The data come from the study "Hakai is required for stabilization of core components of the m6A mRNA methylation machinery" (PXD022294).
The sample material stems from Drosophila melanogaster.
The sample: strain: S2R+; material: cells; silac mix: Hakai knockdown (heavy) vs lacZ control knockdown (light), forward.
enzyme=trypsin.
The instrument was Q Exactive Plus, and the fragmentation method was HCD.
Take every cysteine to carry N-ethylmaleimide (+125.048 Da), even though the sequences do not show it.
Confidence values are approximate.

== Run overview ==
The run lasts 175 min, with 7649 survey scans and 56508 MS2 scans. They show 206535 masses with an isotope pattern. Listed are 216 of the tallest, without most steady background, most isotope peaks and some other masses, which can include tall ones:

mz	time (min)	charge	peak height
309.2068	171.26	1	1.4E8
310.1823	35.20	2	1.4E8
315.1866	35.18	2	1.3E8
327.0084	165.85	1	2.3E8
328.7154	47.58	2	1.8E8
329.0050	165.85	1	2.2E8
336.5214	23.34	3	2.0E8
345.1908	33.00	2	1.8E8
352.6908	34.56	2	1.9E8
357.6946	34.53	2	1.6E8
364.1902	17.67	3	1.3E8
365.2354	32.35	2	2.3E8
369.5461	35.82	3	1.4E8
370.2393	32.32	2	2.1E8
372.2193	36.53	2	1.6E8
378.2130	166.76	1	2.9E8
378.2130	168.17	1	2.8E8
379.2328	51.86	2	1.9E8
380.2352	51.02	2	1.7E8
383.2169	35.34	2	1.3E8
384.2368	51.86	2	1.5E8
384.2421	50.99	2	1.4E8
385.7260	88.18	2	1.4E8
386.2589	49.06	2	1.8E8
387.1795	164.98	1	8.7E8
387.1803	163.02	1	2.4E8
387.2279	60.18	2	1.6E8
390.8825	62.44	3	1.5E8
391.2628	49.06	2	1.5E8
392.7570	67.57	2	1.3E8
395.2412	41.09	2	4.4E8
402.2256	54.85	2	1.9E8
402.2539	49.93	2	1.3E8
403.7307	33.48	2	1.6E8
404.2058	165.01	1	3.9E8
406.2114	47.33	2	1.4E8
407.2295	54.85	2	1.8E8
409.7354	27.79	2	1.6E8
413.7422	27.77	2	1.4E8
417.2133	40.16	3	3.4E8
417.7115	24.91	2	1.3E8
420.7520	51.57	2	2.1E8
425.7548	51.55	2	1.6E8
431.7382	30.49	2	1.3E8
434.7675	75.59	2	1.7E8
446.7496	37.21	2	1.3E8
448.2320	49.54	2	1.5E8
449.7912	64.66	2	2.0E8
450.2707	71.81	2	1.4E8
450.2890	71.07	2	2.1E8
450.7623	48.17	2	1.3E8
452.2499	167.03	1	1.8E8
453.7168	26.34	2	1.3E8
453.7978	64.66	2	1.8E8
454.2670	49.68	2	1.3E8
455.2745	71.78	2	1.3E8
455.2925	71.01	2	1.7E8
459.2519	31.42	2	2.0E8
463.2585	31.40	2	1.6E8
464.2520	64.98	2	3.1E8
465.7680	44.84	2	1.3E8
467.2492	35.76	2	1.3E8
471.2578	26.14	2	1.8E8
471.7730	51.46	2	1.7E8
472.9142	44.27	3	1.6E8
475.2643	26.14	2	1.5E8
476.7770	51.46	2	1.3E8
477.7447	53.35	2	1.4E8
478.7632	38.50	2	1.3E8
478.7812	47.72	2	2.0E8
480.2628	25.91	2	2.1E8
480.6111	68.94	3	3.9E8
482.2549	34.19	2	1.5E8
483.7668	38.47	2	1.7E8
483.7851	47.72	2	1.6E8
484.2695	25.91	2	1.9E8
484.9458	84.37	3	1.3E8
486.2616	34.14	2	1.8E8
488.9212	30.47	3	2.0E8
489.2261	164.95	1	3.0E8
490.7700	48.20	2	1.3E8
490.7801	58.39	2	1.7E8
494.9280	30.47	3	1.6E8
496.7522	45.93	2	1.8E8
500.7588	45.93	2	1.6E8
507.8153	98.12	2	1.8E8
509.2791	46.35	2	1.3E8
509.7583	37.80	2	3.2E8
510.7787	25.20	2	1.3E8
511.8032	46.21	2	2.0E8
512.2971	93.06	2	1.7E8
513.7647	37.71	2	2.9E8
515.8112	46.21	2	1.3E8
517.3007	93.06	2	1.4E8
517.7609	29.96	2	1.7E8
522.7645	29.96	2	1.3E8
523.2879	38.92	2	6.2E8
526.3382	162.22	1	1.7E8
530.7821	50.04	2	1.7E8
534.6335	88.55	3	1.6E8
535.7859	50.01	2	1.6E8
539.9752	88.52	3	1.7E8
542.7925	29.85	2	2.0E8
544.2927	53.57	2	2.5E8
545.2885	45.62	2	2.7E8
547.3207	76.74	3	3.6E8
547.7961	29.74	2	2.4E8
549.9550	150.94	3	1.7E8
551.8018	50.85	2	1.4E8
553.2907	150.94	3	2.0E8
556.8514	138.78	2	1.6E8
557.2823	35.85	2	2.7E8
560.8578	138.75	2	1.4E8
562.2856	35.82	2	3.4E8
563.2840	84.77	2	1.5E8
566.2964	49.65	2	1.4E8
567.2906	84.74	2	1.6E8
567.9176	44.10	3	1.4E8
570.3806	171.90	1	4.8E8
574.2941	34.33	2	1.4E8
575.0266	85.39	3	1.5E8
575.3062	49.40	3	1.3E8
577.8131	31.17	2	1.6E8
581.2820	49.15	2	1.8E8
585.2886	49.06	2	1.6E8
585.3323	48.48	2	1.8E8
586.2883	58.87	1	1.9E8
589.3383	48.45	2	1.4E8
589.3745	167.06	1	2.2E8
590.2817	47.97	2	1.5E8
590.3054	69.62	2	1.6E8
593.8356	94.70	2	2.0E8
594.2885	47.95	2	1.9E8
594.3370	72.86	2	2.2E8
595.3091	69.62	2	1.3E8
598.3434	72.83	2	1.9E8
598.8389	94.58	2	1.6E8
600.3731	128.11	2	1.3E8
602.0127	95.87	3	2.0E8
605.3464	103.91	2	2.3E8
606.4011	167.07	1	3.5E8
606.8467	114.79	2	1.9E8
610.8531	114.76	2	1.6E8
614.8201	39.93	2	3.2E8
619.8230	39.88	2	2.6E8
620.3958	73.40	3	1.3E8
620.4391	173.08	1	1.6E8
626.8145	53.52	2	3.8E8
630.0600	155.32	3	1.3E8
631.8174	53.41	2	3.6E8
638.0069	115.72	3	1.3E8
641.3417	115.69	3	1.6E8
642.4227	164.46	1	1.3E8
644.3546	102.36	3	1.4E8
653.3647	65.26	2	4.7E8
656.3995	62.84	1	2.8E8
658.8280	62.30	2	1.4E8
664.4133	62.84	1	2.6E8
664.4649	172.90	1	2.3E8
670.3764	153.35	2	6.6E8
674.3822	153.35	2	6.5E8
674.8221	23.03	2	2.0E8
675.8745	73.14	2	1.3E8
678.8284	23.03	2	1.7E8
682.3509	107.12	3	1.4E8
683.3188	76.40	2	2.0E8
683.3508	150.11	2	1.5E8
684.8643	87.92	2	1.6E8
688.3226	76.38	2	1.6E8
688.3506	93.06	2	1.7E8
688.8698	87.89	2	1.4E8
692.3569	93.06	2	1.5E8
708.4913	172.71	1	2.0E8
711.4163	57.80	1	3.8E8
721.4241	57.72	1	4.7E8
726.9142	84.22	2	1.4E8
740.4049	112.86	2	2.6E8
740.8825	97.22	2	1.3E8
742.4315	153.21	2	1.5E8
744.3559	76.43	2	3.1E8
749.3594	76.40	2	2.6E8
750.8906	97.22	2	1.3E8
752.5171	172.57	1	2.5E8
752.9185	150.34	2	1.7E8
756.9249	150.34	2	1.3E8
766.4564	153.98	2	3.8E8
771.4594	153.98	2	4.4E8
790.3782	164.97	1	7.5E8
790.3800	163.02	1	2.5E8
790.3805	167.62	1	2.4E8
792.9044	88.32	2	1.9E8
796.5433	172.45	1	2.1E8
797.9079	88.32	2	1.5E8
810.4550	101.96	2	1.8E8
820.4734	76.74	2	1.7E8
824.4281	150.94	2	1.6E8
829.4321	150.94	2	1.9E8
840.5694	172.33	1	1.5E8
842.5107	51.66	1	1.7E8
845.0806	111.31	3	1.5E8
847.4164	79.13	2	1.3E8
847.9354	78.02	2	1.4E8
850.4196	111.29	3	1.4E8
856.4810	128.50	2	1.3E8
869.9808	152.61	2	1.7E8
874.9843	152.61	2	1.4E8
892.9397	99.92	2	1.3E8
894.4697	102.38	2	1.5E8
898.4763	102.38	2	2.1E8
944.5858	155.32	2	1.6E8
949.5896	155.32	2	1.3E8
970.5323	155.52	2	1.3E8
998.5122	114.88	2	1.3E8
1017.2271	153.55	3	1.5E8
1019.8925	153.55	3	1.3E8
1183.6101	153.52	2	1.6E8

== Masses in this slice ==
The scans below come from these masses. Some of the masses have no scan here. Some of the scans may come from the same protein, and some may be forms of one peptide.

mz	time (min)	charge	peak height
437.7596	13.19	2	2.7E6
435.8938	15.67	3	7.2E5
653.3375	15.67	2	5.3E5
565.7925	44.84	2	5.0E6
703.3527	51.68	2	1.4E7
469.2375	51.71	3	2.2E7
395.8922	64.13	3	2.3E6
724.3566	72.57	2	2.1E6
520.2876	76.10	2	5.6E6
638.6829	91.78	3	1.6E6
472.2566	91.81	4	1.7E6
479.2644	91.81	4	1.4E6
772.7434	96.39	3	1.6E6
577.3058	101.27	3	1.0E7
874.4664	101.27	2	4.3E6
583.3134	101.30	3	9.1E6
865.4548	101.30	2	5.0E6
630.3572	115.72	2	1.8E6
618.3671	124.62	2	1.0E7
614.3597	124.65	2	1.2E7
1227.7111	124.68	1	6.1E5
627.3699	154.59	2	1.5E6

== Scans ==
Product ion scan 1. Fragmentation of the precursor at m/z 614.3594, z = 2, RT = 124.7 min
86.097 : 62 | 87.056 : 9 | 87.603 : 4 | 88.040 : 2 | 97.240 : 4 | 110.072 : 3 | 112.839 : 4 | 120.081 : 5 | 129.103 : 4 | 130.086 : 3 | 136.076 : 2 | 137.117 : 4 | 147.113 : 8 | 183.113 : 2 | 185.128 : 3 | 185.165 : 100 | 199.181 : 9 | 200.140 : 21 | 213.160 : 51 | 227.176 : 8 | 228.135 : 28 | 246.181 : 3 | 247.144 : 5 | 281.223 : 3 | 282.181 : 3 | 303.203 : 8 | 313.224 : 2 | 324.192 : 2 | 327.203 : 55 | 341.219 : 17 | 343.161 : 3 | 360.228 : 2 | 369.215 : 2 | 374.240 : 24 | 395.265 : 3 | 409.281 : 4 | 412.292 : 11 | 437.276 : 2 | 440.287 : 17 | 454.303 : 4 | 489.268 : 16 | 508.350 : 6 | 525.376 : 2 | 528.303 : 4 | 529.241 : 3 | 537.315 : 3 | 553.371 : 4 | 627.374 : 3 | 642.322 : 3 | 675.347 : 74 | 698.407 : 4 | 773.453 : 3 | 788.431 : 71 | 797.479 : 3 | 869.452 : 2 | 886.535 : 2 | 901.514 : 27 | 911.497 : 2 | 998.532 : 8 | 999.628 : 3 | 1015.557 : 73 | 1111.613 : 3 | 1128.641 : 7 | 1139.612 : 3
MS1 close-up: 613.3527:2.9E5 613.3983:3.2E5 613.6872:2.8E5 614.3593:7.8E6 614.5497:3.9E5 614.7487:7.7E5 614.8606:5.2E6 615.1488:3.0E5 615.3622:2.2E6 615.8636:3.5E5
Fragment ions: 147.113 -> y1 +K; 246.181 -> y2 +V; 303.203 -> y3 +G; 374.240 -> y4 +A; 489.268 -> y5 +D; 675.347 -> y6 +W; 788.431 -> y7 +L; 901.514 -> y8 +L; 1015.557 -> y9 +N; 1128.641 -> y10 +L; 213.160 -> b2 +VL; 327.203 -> b3 +N; 440.287 -> b4 +L; 553.371 -> b5 +L; 129.103 -> y1-H2O; 130.086 -> y1-NH3; 998.532 -> y9-NH3; 1111.613 -> y10-NH3; 185.165 -> a2; 412.292 -> a4; 525.376 -> a5; 199.181 -> internal LL-CO; 200.140 -> internal LN-CO; 227.176 -> internal LL; 228.135 -> internal LN; 341.219 -> internal LNL; 343.161 -> internal DAGV; 454.303 -> internal LNLL; 86.097 -> immonium L/I; 87.056 -> immonium N; 88.040 -> immonium D
Proposed peptides:
1. VLNLLWDAGVK - firm, 99%

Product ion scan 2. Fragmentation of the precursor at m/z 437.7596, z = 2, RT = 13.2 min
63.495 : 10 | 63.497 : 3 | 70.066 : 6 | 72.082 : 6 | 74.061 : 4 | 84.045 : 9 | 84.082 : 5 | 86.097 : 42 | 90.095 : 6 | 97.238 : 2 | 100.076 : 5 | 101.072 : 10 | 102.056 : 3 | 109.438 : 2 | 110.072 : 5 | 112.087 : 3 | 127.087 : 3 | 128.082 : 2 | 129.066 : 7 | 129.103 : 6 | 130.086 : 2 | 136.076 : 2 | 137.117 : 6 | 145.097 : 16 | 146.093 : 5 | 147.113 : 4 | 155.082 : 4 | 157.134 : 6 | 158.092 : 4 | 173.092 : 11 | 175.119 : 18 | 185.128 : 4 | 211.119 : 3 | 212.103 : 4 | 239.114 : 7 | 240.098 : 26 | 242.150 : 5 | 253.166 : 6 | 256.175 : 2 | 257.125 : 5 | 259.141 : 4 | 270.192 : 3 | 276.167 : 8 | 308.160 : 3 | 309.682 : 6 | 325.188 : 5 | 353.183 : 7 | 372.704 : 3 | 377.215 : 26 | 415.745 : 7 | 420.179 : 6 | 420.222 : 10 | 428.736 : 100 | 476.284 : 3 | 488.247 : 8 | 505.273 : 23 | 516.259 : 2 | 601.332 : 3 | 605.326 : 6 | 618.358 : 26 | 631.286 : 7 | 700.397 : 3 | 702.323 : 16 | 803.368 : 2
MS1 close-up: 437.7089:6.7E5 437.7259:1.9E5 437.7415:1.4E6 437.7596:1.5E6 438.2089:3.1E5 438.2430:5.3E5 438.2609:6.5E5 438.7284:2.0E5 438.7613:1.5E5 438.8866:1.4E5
Fragment ions: 175.119 -> y1 +R; 276.167 -> y2 +T; 377.215 -> y3 +T; 476.284 -> y4 +V; 605.326 -> y5 +E; 270.192 -> b2 +LR; 700.397 -> b6; 158.092 -> y1-NH3; 259.141 -> y2-NH3; 372.704 -> y6-NH3++; 253.166 -> b2-NH3; 72.082 -> immonium V; 74.061 -> immonium T; 84.045 -> immonium E-H2O; 86.097 -> immonium L/I; 102.056 -> immonium E; 112.087 -> immonium R-NH3
Proposed peptides:
1. LREVTTR - firm, 98%

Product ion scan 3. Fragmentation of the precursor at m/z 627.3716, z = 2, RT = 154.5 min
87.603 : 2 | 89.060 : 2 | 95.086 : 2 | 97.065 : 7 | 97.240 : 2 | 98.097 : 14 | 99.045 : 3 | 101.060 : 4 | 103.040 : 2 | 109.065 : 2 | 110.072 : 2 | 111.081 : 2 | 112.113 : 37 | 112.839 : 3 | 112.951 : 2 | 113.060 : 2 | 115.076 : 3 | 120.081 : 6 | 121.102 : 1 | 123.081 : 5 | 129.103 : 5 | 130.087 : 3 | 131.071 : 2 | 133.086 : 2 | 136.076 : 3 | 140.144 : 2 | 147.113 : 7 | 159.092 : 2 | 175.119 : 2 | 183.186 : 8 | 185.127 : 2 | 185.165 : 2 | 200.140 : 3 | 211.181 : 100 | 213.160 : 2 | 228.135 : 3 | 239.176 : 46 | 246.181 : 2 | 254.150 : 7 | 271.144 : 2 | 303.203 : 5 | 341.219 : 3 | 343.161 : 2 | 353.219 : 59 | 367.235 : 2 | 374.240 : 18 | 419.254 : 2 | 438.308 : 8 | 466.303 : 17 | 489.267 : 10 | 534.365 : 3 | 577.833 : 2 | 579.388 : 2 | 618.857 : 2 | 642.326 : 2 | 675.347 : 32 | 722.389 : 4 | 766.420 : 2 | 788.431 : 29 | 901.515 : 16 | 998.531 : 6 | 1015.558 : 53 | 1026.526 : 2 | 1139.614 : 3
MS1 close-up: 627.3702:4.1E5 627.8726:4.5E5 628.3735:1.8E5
Relative to scan 1, this peptide measures about 26.02 Da heavier. Shared peaks include scan 1's y2, y3, y4, y5, y6, y7, y8 and y9. Moved by the same mass: that scan's b3 to 353.219, b4 to 466.303, b5 to 579.388.
Fragment ions: 147.113 -> y1 +K; 246.181 -> y2 +V; 303.203 -> y3 +G; 374.240 -> y4 +A; 489.267 -> y5 +D; 675.347 -> y6 +W; 788.431 -> y7 +L; 901.515 -> y8 +L; 1015.558 -> y9 +N; 239.176 -> b2 +[+26.0157]-VL; 353.219 -> b3 +N; 466.303 -> b4 +L; 579.388 -> b5 +L; 129.103 -> y1-H2O; 130.087 -> y1-NH3; 998.531 -> y9-NH3; 98.097 -> a1; 211.181 -> a2; 438.308 -> a4; 618.857 -> prec-NH3++; 200.140 -> internal LN-CO; 228.135 -> internal LN; 341.219 -> internal LNL; 343.161 -> internal DAGV; 159.092 -> immonium W
Proposed peptides:
1. [+26.0157]-VLNLLWDAGVK - fair, 75%
2. something unlisted - speculative, 25%

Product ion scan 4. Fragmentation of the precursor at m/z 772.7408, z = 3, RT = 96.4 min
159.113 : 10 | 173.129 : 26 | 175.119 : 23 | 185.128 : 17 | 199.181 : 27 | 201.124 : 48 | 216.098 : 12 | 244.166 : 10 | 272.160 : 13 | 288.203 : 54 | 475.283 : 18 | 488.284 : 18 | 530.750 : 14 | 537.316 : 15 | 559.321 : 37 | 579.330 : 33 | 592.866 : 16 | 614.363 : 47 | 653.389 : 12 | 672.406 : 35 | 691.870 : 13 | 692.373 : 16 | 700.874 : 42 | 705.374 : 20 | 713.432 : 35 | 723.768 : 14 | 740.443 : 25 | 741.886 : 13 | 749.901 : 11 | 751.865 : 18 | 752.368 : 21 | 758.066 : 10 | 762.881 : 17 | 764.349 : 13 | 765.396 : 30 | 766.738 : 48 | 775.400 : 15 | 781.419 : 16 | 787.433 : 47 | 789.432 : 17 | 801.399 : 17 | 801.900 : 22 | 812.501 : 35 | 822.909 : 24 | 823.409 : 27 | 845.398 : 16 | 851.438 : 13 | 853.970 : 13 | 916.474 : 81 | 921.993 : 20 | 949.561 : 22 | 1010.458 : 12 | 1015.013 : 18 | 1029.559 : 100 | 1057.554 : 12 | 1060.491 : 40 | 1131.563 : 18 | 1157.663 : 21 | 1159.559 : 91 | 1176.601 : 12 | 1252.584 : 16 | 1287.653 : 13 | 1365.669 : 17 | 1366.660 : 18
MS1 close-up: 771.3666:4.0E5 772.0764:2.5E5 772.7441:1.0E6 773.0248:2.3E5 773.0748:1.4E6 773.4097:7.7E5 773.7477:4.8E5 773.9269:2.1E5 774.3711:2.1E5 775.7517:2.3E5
Fragment ions: 175.119 -> y1 +R; 288.203 -> y2 +I; 488.284 -> y4 +AE; 559.321 -> y5 +A; 672.406 -> y6 +L; 787.433 -> y7 +D; 916.474 -> y8 +E; 1029.559 -> y9 +L; 1157.663 -> y10 +K; 579.330 -> y10++; 845.398 -> b7; 1060.491 -> b9 +TN; 530.750 -> b9++; 1159.559 -> b10 +V; 1287.653 -> b11 +K; 700.874 -> b12++ +L; 765.396 -> b13++ +E; 822.909 -> b14++ +D; 1015.013 -> b18++; 691.870 -> b12-H2O++; 201.124 -> a2; 1131.563 -> a10; 766.738 -> prec-H2O+++; 185.128 -> internal LA; 216.098 -> internal TN; 692.373 -> b12-H2O++ 13C; 823.409 -> b14++ 13C
Proposed peptides:
1. EVTTREETNVKLEDLAAEIR - firm, 99%

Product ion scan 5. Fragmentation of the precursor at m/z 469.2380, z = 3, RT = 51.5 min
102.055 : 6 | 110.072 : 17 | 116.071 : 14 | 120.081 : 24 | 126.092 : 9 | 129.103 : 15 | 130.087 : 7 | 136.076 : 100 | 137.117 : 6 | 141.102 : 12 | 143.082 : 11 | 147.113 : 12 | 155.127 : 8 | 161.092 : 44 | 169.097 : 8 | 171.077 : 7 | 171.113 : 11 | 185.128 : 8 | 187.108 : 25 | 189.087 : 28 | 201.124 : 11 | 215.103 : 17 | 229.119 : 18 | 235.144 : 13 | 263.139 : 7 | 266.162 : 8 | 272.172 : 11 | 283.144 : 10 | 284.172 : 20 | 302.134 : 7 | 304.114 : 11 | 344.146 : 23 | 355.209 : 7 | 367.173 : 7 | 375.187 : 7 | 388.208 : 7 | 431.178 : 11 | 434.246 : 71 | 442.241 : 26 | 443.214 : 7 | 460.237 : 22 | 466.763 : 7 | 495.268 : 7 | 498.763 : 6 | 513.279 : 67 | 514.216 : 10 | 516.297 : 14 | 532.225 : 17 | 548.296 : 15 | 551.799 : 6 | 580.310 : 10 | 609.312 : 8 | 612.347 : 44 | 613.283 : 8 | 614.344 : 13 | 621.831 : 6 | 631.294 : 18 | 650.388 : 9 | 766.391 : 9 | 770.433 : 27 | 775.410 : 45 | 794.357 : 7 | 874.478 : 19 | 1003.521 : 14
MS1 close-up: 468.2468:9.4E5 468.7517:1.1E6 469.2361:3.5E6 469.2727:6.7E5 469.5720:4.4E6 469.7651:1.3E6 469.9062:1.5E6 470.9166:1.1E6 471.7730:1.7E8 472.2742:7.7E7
Fragment ions: 147.113 -> y1 +K; 284.172 -> y2 +H; 355.209 -> y3 +A; 442.241 -> y4 +S; 513.279 -> y5 +A; 612.347 -> y6 +V; 775.410 -> y7 +Y; 388.208 -> y7++; 874.478 -> y8 +V; 1003.521 -> y9 +E; 551.799 -> y10++ +V; 609.312 -> y11++ +D; 189.087 -> b2 +TS; 304.114 -> b3 +D; 532.225 -> b5 +VE; 631.294 -> b6 +V; 794.357 -> b7 +Y; 129.103 -> y1-H2O; 130.087 -> y1-NH3; 266.162 -> y2-H2O; 495.268 -> y5-H2O; 171.077 -> b2-H2O; 514.216 -> b5-H2O; 613.283 -> b6-H2O; 161.092 -> a2; 171.113 -> internal VA; 187.108 -> internal DV-CO; 201.124 -> internal VE-CO; 215.103 -> internal DV; 229.119 -> internal VE; 235.144 -> internal VY-CO; 263.139 -> internal VY; 302.134 -> internal SDV; 344.146 -> internal DVE; 367.173 -> internal ASAH; 431.178 -> internal SDVE; 443.214 -> internal DVEV; 102.055 -> immonium E; 110.072 -> immonium H; 136.076 -> immonium Y
Proposed peptides:
1. TSDVEVYVASAHK - firm, 99%

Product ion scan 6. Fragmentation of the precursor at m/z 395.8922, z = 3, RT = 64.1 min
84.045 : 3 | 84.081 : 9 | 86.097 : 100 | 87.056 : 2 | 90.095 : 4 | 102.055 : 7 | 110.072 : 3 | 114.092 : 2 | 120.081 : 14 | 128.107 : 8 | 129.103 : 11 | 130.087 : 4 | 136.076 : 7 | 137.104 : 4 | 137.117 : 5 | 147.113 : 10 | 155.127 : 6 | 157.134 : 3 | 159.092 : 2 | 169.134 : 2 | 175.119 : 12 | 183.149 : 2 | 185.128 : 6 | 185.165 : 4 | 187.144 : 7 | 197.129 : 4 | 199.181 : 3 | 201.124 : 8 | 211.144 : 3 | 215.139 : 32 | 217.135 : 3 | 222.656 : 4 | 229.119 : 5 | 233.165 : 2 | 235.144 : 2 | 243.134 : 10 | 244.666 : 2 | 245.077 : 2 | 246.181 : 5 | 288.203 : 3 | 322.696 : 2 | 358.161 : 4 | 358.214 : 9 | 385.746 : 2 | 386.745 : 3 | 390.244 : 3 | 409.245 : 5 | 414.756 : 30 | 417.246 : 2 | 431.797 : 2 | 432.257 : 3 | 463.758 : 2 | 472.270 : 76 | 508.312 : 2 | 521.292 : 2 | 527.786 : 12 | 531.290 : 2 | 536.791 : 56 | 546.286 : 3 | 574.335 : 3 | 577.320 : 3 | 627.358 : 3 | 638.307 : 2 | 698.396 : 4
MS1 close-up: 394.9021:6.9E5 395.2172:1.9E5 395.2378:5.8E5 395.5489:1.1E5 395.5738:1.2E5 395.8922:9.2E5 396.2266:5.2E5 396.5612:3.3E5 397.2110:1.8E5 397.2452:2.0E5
Fragment ions: 175.119 -> y1 +R; 222.656 -> y3++ +IR; 322.696 -> y5++ +AE; 358.214 -> y6++ +A; 414.756 -> y7++ +L; 472.270 -> y8++ +D; 536.791 -> y9++ +E; 243.134 -> b2 +LE; 358.161 -> b3 +D; 627.358 -> y5-NH3; 698.396 -> y6-NH3; 463.758 -> y8-NH3++; 527.786 -> y9-H2O++; 215.139 -> a2; 157.134 -> internal LA-CO; 185.128 -> internal LA; 201.124 -> internal DL-CO; 229.119 -> internal DL; 245.077 -> internal ED; 84.045 -> immonium E-H2O; 86.097 -> immonium L/I; 102.055 -> immonium E
Proposed peptides:
1. LEDLAAEIRR - firm, 99%

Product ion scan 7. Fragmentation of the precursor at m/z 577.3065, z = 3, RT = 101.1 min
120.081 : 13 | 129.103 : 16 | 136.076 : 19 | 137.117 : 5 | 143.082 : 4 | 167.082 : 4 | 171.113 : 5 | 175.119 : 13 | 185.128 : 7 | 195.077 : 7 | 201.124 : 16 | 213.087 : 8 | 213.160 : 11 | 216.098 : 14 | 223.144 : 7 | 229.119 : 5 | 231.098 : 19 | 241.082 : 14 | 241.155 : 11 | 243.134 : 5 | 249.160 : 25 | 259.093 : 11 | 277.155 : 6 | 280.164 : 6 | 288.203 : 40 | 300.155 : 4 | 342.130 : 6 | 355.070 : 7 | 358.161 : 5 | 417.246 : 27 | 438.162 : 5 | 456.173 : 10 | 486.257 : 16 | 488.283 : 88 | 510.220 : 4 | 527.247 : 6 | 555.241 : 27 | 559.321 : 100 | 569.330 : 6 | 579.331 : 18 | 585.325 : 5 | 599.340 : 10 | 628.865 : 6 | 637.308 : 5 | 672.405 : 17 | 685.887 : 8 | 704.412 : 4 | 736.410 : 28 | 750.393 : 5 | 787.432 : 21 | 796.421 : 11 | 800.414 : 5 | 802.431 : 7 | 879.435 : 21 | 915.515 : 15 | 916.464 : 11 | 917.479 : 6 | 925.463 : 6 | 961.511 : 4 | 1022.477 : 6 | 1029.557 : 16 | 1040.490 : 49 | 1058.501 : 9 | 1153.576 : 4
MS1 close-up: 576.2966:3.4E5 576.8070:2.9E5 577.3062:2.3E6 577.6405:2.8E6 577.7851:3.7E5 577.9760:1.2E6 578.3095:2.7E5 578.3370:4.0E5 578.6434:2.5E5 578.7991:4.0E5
Relative to scan 4, this peptide measures about 586.30 Da lighter. Recurring here: that scan's y1, y2, y4, y5, y6, y7, y9 and y10++. Moved by the same mass: that scan's b7 to 259.093 (b2 here).
Fragment ions: 175.119 -> y1 +R; 288.203 -> y2 +I; 417.246 -> y3 +E; 488.283 -> y4 +A; 559.321 -> y5 +A; 280.164 -> y5++; 672.405 -> y6 +L; 787.432 -> y7 +D; 1029.557 -> y9 +LE; 579.331 -> y10++ +K; 628.865 -> y11++ +V; 685.887 -> y12++ +N; 736.410 -> y13++ +T; 259.093 -> b2 +EE; 1058.501 -> b9; 241.082 -> b2-H2O; 342.130 -> b3-H2O; 456.173 -> b4-H2O; 555.241 -> b5-H2O; 796.421 -> b7-H2O; 925.463 -> b8-H2O; 1040.490 -> b9-H2O; 1153.576 -> b10-H2O; 231.098 -> a2; 143.082 -> internal AA; 185.128 -> internal LA; 201.124 -> internal DL-CO; 216.098 -> internal TN; 229.119 -> internal DL; 243.134 -> internal LE; 300.155 -> internal DLA; 358.161 -> internal LED; 486.257 -> internal KLED
Proposed peptides:
1. EETNVKLEDLAAEIR - firm, 99%

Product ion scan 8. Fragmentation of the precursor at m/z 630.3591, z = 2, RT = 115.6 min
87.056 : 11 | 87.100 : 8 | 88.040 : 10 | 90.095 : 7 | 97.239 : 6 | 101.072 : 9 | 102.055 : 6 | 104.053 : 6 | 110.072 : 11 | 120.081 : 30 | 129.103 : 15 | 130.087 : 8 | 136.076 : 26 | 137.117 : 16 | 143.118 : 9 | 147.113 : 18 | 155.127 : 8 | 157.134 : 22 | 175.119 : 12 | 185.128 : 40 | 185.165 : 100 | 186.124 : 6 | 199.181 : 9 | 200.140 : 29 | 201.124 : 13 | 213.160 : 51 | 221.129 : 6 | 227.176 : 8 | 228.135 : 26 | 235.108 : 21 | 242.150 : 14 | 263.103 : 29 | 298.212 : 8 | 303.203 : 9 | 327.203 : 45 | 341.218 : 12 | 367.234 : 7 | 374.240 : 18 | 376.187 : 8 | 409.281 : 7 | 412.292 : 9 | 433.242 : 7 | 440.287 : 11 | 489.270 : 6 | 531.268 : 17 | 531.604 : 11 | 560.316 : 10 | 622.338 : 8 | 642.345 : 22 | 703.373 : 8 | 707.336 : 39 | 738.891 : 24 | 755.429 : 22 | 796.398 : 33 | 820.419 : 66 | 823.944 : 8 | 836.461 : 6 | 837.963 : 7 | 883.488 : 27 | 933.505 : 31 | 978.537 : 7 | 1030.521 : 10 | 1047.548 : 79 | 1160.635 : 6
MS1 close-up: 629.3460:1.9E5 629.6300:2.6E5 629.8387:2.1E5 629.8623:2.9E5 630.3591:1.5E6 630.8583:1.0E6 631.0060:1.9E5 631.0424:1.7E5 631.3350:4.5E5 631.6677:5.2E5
Compared with scan 1, the neutral mass is about 32.00 Da heavier. Shared peaks include that scan's b2, b3, b4, y1, y3, y4 and y5. Shifted by that mass: that scan's y6 to 707.336, y7 to 820.419, y8 to 933.505, y9 to 1047.548, y10 to 1160.635.
Fragment ions: 147.113 -> y1 +K; 303.203 -> y3 +GV; 374.240 -> y4 +A; 489.270 -> y5 +D; 707.336 -> y6 +W[+31.9898]; 820.419 -> y7 +L; 933.505 -> y8 +L; 1047.548 -> y9 +N; 1160.635 -> y10 +L; 213.160 -> b2 +VL; 327.203 -> b3 +N; 440.287 -> b4 +L; 129.103 -> y1-H2O; 130.087 -> y1-NH3; 1030.521 -> y9-NH3; 185.165 -> a2; 412.292 -> a4; 199.181 -> internal LL-CO; 200.140 -> internal LN-CO; 227.176 -> internal LL; 228.135 -> internal LN; 341.218 -> internal LNL; 87.056 -> immonium N; 88.040 -> immonium D
Proposed peptides:
1. VLNLLW[+31.9898]DAGVK - good, 90%

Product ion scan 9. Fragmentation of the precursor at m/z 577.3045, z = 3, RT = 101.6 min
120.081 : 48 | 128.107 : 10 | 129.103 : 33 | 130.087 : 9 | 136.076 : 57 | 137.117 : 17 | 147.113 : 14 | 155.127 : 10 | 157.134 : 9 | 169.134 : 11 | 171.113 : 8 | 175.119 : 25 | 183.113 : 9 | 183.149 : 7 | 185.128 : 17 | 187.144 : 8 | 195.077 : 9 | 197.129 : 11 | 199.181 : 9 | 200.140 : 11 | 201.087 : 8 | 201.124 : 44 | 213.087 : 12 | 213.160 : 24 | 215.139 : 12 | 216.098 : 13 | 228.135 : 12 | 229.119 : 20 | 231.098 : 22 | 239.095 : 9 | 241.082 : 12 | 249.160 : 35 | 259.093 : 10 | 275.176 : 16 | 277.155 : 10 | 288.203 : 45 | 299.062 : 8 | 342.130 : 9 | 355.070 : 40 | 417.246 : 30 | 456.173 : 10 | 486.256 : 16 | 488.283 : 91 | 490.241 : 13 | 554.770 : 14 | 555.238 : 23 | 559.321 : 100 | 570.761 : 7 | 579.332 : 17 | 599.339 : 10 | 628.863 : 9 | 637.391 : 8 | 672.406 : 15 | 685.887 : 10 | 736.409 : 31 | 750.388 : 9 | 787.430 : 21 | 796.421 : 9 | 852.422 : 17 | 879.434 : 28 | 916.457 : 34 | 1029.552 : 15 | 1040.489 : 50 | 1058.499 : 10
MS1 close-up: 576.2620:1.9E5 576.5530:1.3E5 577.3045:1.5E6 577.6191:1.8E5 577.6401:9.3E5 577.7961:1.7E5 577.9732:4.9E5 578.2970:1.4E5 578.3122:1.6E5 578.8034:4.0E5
The same precursor as scan 7 and at about the same time. The peaks in common include that scan's y5, y6, y7, y9, y10++, y11++, y12++ and y13++.
Fragment ions: 175.119 -> y1 +R; 288.203 -> y2 +I; 417.246 -> y3 +E; 488.283 -> y4 +A; 559.321 -> y5 +A; 672.406 -> y6 +L; 787.430 -> y7 +D; 1029.552 -> y9 +LE; 579.332 -> y10++ +K; 628.863 -> y11++ +V; 685.887 -> y12++ +N; 736.409 -> y13++ +T; 259.093 -> b2 +EE; 1058.499 -> b9; 241.082 -> b2-H2O; 342.130 -> b3-H2O; 456.173 -> b4-H2O; 555.238 -> b5-H2O; 796.421 -> b7-H2O; 1040.489 -> b9-H2O; 231.098 -> a2; 157.134 -> internal LA-CO; 185.128 -> internal LA; 201.087 -> internal AE; 201.124 -> internal DL-CO; 216.098 -> internal TN; 229.119 -> internal DL; 486.256 -> internal KLED
Proposed peptides:
1. EETNVKLEDLAAEIR - firm, 99%

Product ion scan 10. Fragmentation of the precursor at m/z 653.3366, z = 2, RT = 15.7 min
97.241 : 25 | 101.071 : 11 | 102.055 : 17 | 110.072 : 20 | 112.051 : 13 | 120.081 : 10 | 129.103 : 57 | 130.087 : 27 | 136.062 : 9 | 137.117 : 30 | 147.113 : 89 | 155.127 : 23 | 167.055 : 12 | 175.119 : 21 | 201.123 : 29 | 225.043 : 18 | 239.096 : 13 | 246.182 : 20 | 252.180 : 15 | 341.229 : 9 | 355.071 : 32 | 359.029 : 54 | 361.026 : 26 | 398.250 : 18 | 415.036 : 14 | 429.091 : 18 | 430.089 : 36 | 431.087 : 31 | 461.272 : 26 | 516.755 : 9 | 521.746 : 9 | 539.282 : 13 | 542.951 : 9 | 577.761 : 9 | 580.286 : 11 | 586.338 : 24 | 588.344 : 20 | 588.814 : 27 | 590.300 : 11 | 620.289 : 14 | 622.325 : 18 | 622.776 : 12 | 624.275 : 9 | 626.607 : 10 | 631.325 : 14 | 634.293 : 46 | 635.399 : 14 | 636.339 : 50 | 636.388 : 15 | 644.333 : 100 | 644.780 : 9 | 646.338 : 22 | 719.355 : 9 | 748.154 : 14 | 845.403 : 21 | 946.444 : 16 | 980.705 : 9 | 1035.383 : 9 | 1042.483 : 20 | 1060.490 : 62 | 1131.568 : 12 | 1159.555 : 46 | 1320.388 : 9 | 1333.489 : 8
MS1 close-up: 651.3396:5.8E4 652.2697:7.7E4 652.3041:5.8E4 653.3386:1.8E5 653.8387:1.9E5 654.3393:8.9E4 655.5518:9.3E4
Compared with scan 4, the neutral mass is about 1010.54 Da lighter. Shared peaks include that scan's b7, b9 and b10.
Fragment ions: 147.113 -> y1 +K; 246.182 -> y2 +V; 461.272 -> y4 +TN; 719.355 -> y6 +EE; 539.282 -> y9++ +TTR; 588.814 -> y10++ +V; 845.403 -> b7; 946.444 -> b8 +T; 1060.490 -> b9 +N; 1159.555 -> b10 +V; 580.286 -> b10++; 129.103 -> y1-H2O; 130.087 -> y1-NH3; 1042.483 -> b9-H2O; 521.746 -> b9-H2O++; 102.055 -> a1; 201.123 -> a2; 1131.568 -> a10; 644.333 -> prec-H2O++
Proposed peptides:
1. EVTTREETNVK - good, 90%

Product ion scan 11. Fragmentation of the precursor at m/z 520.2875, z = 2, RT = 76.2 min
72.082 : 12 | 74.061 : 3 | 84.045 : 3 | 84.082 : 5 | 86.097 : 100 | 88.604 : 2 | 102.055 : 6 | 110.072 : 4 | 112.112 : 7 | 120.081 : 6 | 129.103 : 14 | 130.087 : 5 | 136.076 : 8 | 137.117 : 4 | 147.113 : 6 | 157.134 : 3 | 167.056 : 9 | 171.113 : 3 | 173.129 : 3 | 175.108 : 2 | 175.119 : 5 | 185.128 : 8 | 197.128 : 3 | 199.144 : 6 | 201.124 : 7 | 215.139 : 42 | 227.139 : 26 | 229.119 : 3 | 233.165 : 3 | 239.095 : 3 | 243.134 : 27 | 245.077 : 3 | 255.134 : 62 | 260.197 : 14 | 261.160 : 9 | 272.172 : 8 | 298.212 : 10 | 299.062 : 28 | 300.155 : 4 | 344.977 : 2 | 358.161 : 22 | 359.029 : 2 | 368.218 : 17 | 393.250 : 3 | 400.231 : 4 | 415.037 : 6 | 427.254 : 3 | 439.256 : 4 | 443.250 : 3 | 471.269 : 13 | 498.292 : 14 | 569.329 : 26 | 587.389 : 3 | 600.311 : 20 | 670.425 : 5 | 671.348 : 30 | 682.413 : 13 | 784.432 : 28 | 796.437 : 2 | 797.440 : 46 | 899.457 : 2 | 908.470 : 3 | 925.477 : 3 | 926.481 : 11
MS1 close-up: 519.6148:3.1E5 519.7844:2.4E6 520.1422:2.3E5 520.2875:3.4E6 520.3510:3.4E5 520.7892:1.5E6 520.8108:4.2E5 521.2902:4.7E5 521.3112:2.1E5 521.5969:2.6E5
Fragment ions: 185.128 -> y1 +R[+10.0083]; 298.212 -> y2 +I; 427.254 -> y3 +E; 498.292 -> y4 +A; 569.329 -> y5 +A; 682.413 -> y6 +L; 797.440 -> y7 +D; 926.481 -> y8 +E; 243.134 -> b2 +LE; 358.161 -> b3 +D; 908.470 -> y8-H2O; 215.139 -> a2; 201.124 -> internal DL-CO; 229.119 -> internal DL; 245.077 -> internal ED; 300.155 -> internal DLA; 84.045 -> immonium E-H2O; 86.097 -> immonium L/I; 102.055 -> immonium E
Proposed peptides:
1. LEDLAAEIR[+10.0083] - firm, 99%

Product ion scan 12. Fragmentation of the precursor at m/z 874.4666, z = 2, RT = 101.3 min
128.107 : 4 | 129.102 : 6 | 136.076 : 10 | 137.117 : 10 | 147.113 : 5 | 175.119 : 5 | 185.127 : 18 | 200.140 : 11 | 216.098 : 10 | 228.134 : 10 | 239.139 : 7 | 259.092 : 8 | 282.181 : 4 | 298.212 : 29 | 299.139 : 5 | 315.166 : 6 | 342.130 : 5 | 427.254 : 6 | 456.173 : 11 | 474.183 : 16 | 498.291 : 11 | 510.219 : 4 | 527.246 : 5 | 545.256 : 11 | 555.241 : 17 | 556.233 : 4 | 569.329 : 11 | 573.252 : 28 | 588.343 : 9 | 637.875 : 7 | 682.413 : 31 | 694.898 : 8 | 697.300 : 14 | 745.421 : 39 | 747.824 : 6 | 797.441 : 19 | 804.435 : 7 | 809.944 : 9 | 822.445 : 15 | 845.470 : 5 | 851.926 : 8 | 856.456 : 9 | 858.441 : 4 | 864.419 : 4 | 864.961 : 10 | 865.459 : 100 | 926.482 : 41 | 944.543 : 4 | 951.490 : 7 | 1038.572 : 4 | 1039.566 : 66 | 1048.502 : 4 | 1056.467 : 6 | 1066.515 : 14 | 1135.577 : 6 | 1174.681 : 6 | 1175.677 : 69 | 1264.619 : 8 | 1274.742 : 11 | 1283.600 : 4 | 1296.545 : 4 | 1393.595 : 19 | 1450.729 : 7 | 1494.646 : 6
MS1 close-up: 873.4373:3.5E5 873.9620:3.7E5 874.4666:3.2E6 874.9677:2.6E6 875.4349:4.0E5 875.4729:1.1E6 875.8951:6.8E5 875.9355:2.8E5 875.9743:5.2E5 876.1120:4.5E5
Relative to scan 7, the neutral mass is about 18.02 Da heavier. Recurring here: that scan's b2. Moved by the same mass, divided by the ion's charge: that scan's y10++ to 588.343, y11++ to 637.875, y12++ to 694.898, y13++ to 745.421.
Fragment ions: 185.127 -> y1 +R[+10.0083]; 298.212 -> y2 +I; 427.254 -> y3 +E; 498.291 -> y4 +A; 569.329 -> y5 +A; 682.413 -> y6 +L; 797.441 -> y7 +D; 926.482 -> y8 +E; 1039.566 -> y9 +L; 1175.677 -> y10 +K[+8.0142]; 588.343 -> y10++; 1274.742 -> y11 +V; 637.875 -> y11++; 694.898 -> y12++ +N; 745.421 -> y13++ +T; 809.944 -> y14++ +E; 259.092 -> b2 +EE; 474.183 -> b4 +TN; 573.252 -> b5 +V; 822.445 -> b7 +K[+8.0142]L; 951.490 -> b8 +E; 1066.515 -> b9 +D; 1450.729 -> b13; 342.130 -> b3-H2O; 456.173 -> b4-H2O; 555.241 -> b5-H2O; 804.435 -> b7-H2O; 1048.502 -> b9-H2O; 545.256 -> a5; 865.459 -> prec-H2O++; 216.098 -> internal TN; 315.166 -> internal TNV
Proposed peptides:
1. EETNVK[+8.0142]LEDLAAEIR[+10.0083] - firm, 99%

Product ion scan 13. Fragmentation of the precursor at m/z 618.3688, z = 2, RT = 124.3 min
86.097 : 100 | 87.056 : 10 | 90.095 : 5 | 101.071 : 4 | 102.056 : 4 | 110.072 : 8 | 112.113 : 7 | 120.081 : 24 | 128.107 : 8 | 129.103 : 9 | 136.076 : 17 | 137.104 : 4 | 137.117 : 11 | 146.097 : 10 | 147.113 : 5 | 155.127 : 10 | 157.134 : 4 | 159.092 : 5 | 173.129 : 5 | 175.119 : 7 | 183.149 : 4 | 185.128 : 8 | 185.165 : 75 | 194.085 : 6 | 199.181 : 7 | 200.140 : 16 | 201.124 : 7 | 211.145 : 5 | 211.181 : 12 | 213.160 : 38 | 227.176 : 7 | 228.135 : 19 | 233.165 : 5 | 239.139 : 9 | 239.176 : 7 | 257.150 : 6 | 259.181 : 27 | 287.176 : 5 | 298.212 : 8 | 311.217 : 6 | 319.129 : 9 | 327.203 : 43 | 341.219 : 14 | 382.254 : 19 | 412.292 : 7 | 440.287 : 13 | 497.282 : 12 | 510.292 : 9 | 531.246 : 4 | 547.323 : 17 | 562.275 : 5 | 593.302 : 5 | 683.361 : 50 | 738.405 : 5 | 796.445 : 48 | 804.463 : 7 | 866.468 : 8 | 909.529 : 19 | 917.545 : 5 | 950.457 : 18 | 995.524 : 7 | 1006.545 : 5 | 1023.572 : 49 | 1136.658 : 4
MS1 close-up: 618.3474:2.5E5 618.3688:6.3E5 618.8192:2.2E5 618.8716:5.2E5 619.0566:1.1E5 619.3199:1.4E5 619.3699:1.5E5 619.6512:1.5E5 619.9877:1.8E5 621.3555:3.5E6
Compared with scan 1, this peptide measures about 8.02 Da heavier. The peaks in common include scan 1's b2, b3 and b4. Moved by the same mass: that scan's y1 to 155.127, y3 to 311.217, y4 to 382.254, y5 to 497.282, y6 to 683.361.
Fragment ions: 155.127 -> y1 +K[+8.0142]; 311.217 -> y3 +GV; 382.254 -> y4 +A; 497.282 -> y5 +D; 683.361 -> y6 +W; 796.445 -> y7 +L; 909.529 -> y8 +L; 1023.572 -> y9 +N; 1136.658 -> y10 +L; 213.160 -> b2 +VL; 327.203 -> b3 +N; 440.287 -> b4 +L; 137.117 -> y1-H2O; 1006.545 -> y9-NH3; 185.165 -> a2; 412.292 -> a4; 199.181 -> internal LL-CO; 200.140 -> internal LN-CO; 227.176 -> internal LL; 228.135 -> internal LN; 341.219 -> internal LNL; 86.097 -> immonium L/I; 87.056 -> immonium N; 159.092 -> immonium W
Proposed peptides:
1. VLNLLWDAGVK[+8.0142] - firm, 99%

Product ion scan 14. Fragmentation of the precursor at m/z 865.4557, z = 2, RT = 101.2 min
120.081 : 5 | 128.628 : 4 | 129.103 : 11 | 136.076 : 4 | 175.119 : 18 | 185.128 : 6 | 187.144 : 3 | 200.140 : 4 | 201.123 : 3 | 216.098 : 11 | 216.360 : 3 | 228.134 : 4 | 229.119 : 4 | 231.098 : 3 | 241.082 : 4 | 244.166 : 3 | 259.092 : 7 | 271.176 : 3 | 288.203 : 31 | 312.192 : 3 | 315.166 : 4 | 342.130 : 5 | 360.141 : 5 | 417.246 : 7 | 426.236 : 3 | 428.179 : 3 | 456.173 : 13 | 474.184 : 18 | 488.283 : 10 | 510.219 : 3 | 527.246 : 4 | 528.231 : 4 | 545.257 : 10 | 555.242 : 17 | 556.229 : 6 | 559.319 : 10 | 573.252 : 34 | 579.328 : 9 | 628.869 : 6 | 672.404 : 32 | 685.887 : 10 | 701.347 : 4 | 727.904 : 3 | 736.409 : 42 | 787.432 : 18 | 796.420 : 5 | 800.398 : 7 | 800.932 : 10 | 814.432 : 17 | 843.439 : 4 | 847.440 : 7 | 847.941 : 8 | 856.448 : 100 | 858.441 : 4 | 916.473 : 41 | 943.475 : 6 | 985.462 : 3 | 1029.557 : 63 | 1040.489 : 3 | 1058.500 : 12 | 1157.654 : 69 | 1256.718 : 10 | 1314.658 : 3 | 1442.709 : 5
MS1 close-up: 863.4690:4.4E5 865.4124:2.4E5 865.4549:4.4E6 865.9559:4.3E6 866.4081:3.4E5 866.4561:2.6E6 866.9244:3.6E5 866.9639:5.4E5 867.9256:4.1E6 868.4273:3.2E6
The same neutral mass as scan 7, in a different charge state and at about the same time. Recurring here: scan 7's y5, y6, y7, y9, y10++, y11++, y12++ and y13++.
Fragment ions: 175.119 -> y1 +R; 288.203 -> y2 +I; 417.246 -> y3 +E; 488.283 -> y4 +A; 559.319 -> y5 +A; 672.404 -> y6 +L; 787.432 -> y7 +D; 916.473 -> y8 +E; 1029.557 -> y9 +L; 1157.654 -> y10 +K; 579.328 -> y10++; 1256.718 -> y11 +V; 628.869 -> y11++; 685.887 -> y12++ +N; 736.409 -> y13++ +T; 800.932 -> y14++ +E; 259.092 -> b2 +EE; 360.141 -> b3 +T; 474.184 -> b4 +N; 573.252 -> b5 +V; 701.347 -> b6 +K; 814.432 -> b7 +L; 943.475 -> b8 +E; 1058.500 -> b9 +D; 1442.709 -> b13; 271.176 -> y2-NH3; 727.904 -> y13-NH3++; 241.082 -> b2-H2O; 342.130 -> b3-H2O; 456.173 -> b4-H2O; 555.242 -> b5-H2O; 556.229 -> b5-NH3; 796.420 -> b7-H2O; 1040.489 -> b9-H2O; 231.098 -> a2; 545.257 -> a5; 856.448 -> prec-H2O++; 185.128 -> internal LA; 201.123 -> internal DL-CO; 216.098 -> internal TN; 229.119 -> internal DL; 315.166 -> internal TNV
Proposed peptides:
1. EETNVKLEDLAAEIR - firm, 99%

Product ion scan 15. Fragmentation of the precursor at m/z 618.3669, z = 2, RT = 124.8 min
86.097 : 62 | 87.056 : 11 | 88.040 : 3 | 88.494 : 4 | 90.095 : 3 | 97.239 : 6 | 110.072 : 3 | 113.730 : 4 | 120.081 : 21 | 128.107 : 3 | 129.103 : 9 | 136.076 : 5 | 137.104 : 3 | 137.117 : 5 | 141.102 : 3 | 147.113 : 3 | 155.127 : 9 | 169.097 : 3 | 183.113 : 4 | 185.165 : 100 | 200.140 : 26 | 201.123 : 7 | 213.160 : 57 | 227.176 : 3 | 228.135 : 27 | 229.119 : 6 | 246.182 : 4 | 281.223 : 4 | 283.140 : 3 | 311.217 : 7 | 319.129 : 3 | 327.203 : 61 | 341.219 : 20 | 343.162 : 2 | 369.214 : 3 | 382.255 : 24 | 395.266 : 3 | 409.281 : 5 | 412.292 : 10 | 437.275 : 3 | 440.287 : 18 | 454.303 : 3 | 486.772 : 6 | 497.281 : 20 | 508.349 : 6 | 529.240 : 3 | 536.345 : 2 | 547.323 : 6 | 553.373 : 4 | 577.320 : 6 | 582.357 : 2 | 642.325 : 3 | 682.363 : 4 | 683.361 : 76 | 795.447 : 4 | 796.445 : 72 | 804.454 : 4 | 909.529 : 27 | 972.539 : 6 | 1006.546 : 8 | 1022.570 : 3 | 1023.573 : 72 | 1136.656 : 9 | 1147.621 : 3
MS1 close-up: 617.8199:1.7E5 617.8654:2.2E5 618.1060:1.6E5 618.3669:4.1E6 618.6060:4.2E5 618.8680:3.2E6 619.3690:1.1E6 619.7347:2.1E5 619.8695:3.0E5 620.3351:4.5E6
Same precursor as scan 13 and at about the same time. Recurring here: that scan's y3, y4, y5, y6, y7, y8, y9 and y10.
Fragment ions: 155.127 -> y1 +K[+8.0142]; 311.217 -> y3 +GV; 382.255 -> y4 +A; 497.281 -> y5 +D; 683.361 -> y6 +W; 796.445 -> y7 +L; 909.529 -> y8 +L; 1023.573 -> y9 +N; 1136.656 -> y10 +L; 213.160 -> b2 +VL; 327.203 -> b3 +N; 440.287 -> b4 +L; 553.373 -> b5 +L; 137.117 -> y1-H2O; 1006.546 -> y9-NH3; 536.345 -> b5-NH3; 185.165 -> a2; 412.292 -> a4; 200.140 -> internal LN-CO; 227.176 -> internal LL; 228.135 -> internal LN; 341.219 -> internal LNL; 343.162 -> internal DAGV; 454.303 -> internal LNLL; 86.097 -> immonium L/I; 87.056 -> immonium N; 88.040 -> immonium D
Proposed peptides:
1. VLNLLWDAGVK[+8.0142] - firm, 99%

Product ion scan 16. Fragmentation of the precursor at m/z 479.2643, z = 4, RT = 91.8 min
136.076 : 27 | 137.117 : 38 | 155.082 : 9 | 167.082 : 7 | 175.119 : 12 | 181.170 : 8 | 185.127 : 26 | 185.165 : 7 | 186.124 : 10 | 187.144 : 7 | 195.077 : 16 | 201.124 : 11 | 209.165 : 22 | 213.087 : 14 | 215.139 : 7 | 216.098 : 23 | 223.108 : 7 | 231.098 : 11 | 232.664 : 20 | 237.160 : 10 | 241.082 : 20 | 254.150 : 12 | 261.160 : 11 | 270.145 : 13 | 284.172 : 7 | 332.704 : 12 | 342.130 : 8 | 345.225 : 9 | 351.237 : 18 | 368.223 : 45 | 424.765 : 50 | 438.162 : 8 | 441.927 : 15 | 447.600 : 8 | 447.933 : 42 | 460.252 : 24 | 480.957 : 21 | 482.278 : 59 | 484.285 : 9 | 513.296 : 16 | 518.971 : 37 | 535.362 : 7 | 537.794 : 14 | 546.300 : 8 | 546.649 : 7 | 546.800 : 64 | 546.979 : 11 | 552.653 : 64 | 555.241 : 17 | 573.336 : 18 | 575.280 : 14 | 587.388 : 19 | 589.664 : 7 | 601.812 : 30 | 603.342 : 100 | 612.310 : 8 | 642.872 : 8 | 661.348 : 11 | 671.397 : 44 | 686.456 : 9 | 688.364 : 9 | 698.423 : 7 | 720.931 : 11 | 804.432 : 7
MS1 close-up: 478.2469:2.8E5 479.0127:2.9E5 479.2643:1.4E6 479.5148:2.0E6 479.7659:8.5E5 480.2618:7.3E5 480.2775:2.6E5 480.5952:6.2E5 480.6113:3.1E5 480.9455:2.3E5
Relative to scan 12, this peptide measures about 166.11 Da heavier. The peaks in common include scan 12's y1. Shifted by that mass, divided by the ion's charge: scan 12's y10++ to 671.397 (y11++ here), y11++ to 720.931 (y12++ here).
Fragment ions: 185.127 -> y1 +R[+10.0083]; 351.237 -> y2 +R[+10.0083]; 232.664 -> y3++ +I; 332.704 -> y5++ +AE; 368.223 -> y6++ +A; 424.765 -> y7++ +L; 482.278 -> y8++ +D; 546.800 -> y9++ +E; 603.342 -> y10++ +L; 671.397 -> y11++ +K[+8.0142]; 447.933 -> y11+++; 720.931 -> y12++ +V; 480.957 -> y12+++; 518.971 -> y13+++ +N; 552.653 -> y14+++ +T; 537.794 -> y9-H2O++; 241.082 -> b2-H2O; 342.130 -> b3-H2O; 555.241 -> b5-H2O; 804.432 -> b7-H2O; 231.098 -> a2; 216.098 -> internal TN
Proposed peptides:
1. EETNVK[+8.0142]LEDLAAEIR[+10.0083]R[+10.0083] - firm, 99%

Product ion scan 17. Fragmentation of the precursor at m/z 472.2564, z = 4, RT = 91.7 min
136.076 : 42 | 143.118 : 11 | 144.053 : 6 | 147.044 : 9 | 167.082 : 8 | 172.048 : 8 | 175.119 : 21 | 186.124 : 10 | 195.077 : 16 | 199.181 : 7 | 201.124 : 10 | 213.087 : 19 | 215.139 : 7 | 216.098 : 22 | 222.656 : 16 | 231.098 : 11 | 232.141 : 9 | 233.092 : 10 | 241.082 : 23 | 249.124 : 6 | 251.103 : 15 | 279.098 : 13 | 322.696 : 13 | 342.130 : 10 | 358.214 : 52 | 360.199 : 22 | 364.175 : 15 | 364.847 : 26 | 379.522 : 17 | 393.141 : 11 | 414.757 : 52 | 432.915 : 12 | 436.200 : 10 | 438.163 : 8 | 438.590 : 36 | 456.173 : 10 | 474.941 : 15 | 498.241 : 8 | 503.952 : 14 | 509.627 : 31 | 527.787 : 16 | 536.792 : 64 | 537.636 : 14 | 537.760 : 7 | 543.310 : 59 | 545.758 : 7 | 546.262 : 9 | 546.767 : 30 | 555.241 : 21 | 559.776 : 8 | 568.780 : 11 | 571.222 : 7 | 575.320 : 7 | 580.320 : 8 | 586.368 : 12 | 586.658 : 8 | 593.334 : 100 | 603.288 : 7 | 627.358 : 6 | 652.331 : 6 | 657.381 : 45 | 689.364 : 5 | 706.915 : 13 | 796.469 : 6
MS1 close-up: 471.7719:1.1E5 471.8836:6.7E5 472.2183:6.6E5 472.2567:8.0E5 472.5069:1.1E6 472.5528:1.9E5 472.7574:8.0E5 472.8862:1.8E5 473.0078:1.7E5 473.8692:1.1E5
Compared with scan 7, this peptide measures about 156.10 Da heavier. Recurring here: scan 7's y1. Shifted by that mass, divided by the ion's charge: that scan's y5++ to 358.214 (y6++ here), y10++ to 657.381 (y11++ here), y11++ to 706.915 (y12++ here).
Fragment ions: 175.119 -> y1 +R; 222.656 -> y3++ +IR; 322.696 -> y5++ +AE; 358.214 -> y6++ +A; 414.757 -> y7++ +L; 536.792 -> y9++ +ED; 593.334 -> y10++ +L; 657.381 -> y11++ +K; 438.590 -> y11+++; 706.915 -> y12++ +V; 509.627 -> y13+++ +N; 543.310 -> y14+++ +T; 627.358 -> y5-NH3; 527.787 -> y9-H2O++; 241.082 -> b2-H2O; 342.130 -> b3-H2O; 456.173 -> b4-H2O; 555.241 -> b5-H2O; 231.098 -> a2; 216.098 -> internal TN
Proposed peptides:
1. EETNVKLEDLAAEIRR - firm, 99%

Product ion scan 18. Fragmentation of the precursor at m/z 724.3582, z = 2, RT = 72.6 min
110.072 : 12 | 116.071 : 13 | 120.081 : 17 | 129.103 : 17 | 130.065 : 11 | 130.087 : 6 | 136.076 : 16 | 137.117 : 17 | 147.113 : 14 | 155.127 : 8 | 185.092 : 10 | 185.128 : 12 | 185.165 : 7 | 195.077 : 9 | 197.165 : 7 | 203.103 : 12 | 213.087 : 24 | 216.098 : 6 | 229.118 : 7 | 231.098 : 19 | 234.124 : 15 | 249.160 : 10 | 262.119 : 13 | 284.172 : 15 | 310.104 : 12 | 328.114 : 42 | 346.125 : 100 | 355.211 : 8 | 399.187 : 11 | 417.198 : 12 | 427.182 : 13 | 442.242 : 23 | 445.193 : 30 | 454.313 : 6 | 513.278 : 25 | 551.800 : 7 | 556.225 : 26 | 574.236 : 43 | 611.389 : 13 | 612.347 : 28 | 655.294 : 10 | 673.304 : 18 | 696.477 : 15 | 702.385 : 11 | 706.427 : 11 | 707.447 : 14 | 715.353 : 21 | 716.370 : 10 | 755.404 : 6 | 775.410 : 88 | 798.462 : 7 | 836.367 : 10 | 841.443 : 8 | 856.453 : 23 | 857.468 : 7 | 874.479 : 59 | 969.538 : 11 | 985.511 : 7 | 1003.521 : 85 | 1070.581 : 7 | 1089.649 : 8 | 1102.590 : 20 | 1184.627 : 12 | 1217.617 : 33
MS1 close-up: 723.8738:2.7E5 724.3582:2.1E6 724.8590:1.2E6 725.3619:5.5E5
Against scan 5, this peptide measures about 42.01 Da heavier. The peaks in common include scan 5's y3, y4, y5, y6, y7, y8, y9 and y10++. Moved by the same mass: that scan's b2 to 231.098, b3 to 346.125, b5 to 574.236, b6 to 673.304, b7 to 836.367.
Fragment ions: 147.113 -> y1 +K; 284.172 -> y2 +H; 355.211 -> y3 +A; 442.242 -> y4 +S; 513.278 -> y5 +A; 612.347 -> y6 +V; 775.410 -> y7 +Y; 874.479 -> y8 +V; 1003.521 -> y9 +E; 1102.590 -> y10 +V; 551.800 -> y10++; 1217.617 -> y11 +D; 231.098 -> b2 +[+42.0106]-TS; 346.125 -> b3 +D; 445.193 -> b4 +V; 574.236 -> b5 +E; 673.304 -> b6 +V; 836.367 -> b7 +Y; 129.103 -> y1-H2O; 130.087 -> y1-NH3; 985.511 -> y9-H2O; 213.087 -> b2-H2O; 328.114 -> b3-H2O; 427.182 -> b4-H2O; 556.225 -> b5-H2O; 655.294 -> b6-H2O; 116.071 -> a1; 203.103 -> a2; 417.198 -> a4; 715.353 -> prec-H2O++; 229.118 -> internal VE; 110.072 -> immonium H; 136.076 -> immonium Y
Proposed peptides:
1. [+42.0106]-TSDVEVYVASAHK - good, 85%
2. something unlisted - speculative, 15%

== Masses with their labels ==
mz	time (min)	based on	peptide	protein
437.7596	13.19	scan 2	LREVTTR	HisRS
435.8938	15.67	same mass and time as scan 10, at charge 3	EVTTREETNVK	HisRS
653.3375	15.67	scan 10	EVTTREETNVK	HisRS
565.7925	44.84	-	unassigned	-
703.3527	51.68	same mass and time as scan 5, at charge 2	TSDVEVYVASAHK	HisRS
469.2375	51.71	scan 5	TSDVEVYVASAHK	HisRS
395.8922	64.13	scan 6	LEDLAAEIRR	HisRS
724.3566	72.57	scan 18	[+42.0106]-TSDVEVYVASAHK	HisRS
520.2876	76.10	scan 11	LEDLAAEIR[+10.0083]	HisRS
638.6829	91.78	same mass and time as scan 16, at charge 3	EETNVK[+8.0142]LEDLAAEIR[+10.0083]R[+10.0083]	HisRS
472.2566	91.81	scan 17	EETNVKLEDLAAEIRR	HisRS
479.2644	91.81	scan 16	EETNVK[+8.0142]LEDLAAEIR[+10.0083]R[+10.0083]	HisRS
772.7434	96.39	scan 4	EVTTREETNVKLEDLAAEIR	HisRS
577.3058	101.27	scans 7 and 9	EETNVKLEDLAAEIR	HisRS
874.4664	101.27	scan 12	EETNVK[+8.0142]LEDLAAEIR[+10.0083]	HisRS
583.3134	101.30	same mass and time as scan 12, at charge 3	EETNVK[+8.0142]LEDLAAEIR[+10.0083]	HisRS
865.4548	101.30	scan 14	EETNVKLEDLAAEIR	HisRS
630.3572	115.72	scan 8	VLNLLW[+31.9898]DAGVK	HisRS
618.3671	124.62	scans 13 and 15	VLNLLWDAGVK[+8.0142]	HisRS
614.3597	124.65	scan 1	VLNLLWDAGVK	HisRS
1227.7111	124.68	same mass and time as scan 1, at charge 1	VLNLLWDAGVK	HisRS
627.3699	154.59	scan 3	[+26.0157]-VLNLLWDAGVK (uncertain)	HisRS, if the peptide is right

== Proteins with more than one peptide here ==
- Scans 1, 2, 4, 5, 6, 7, 8, 9, 10, 11, 12, 13, 14, 15, 16, 17 and 18: 9 peptides of histidine--tRNA ligase (HisRS, Q8IQX8). These scans cover residues 464-476, 485-495 and 536-558 of its 564 residues. Scan 3 may belong here too.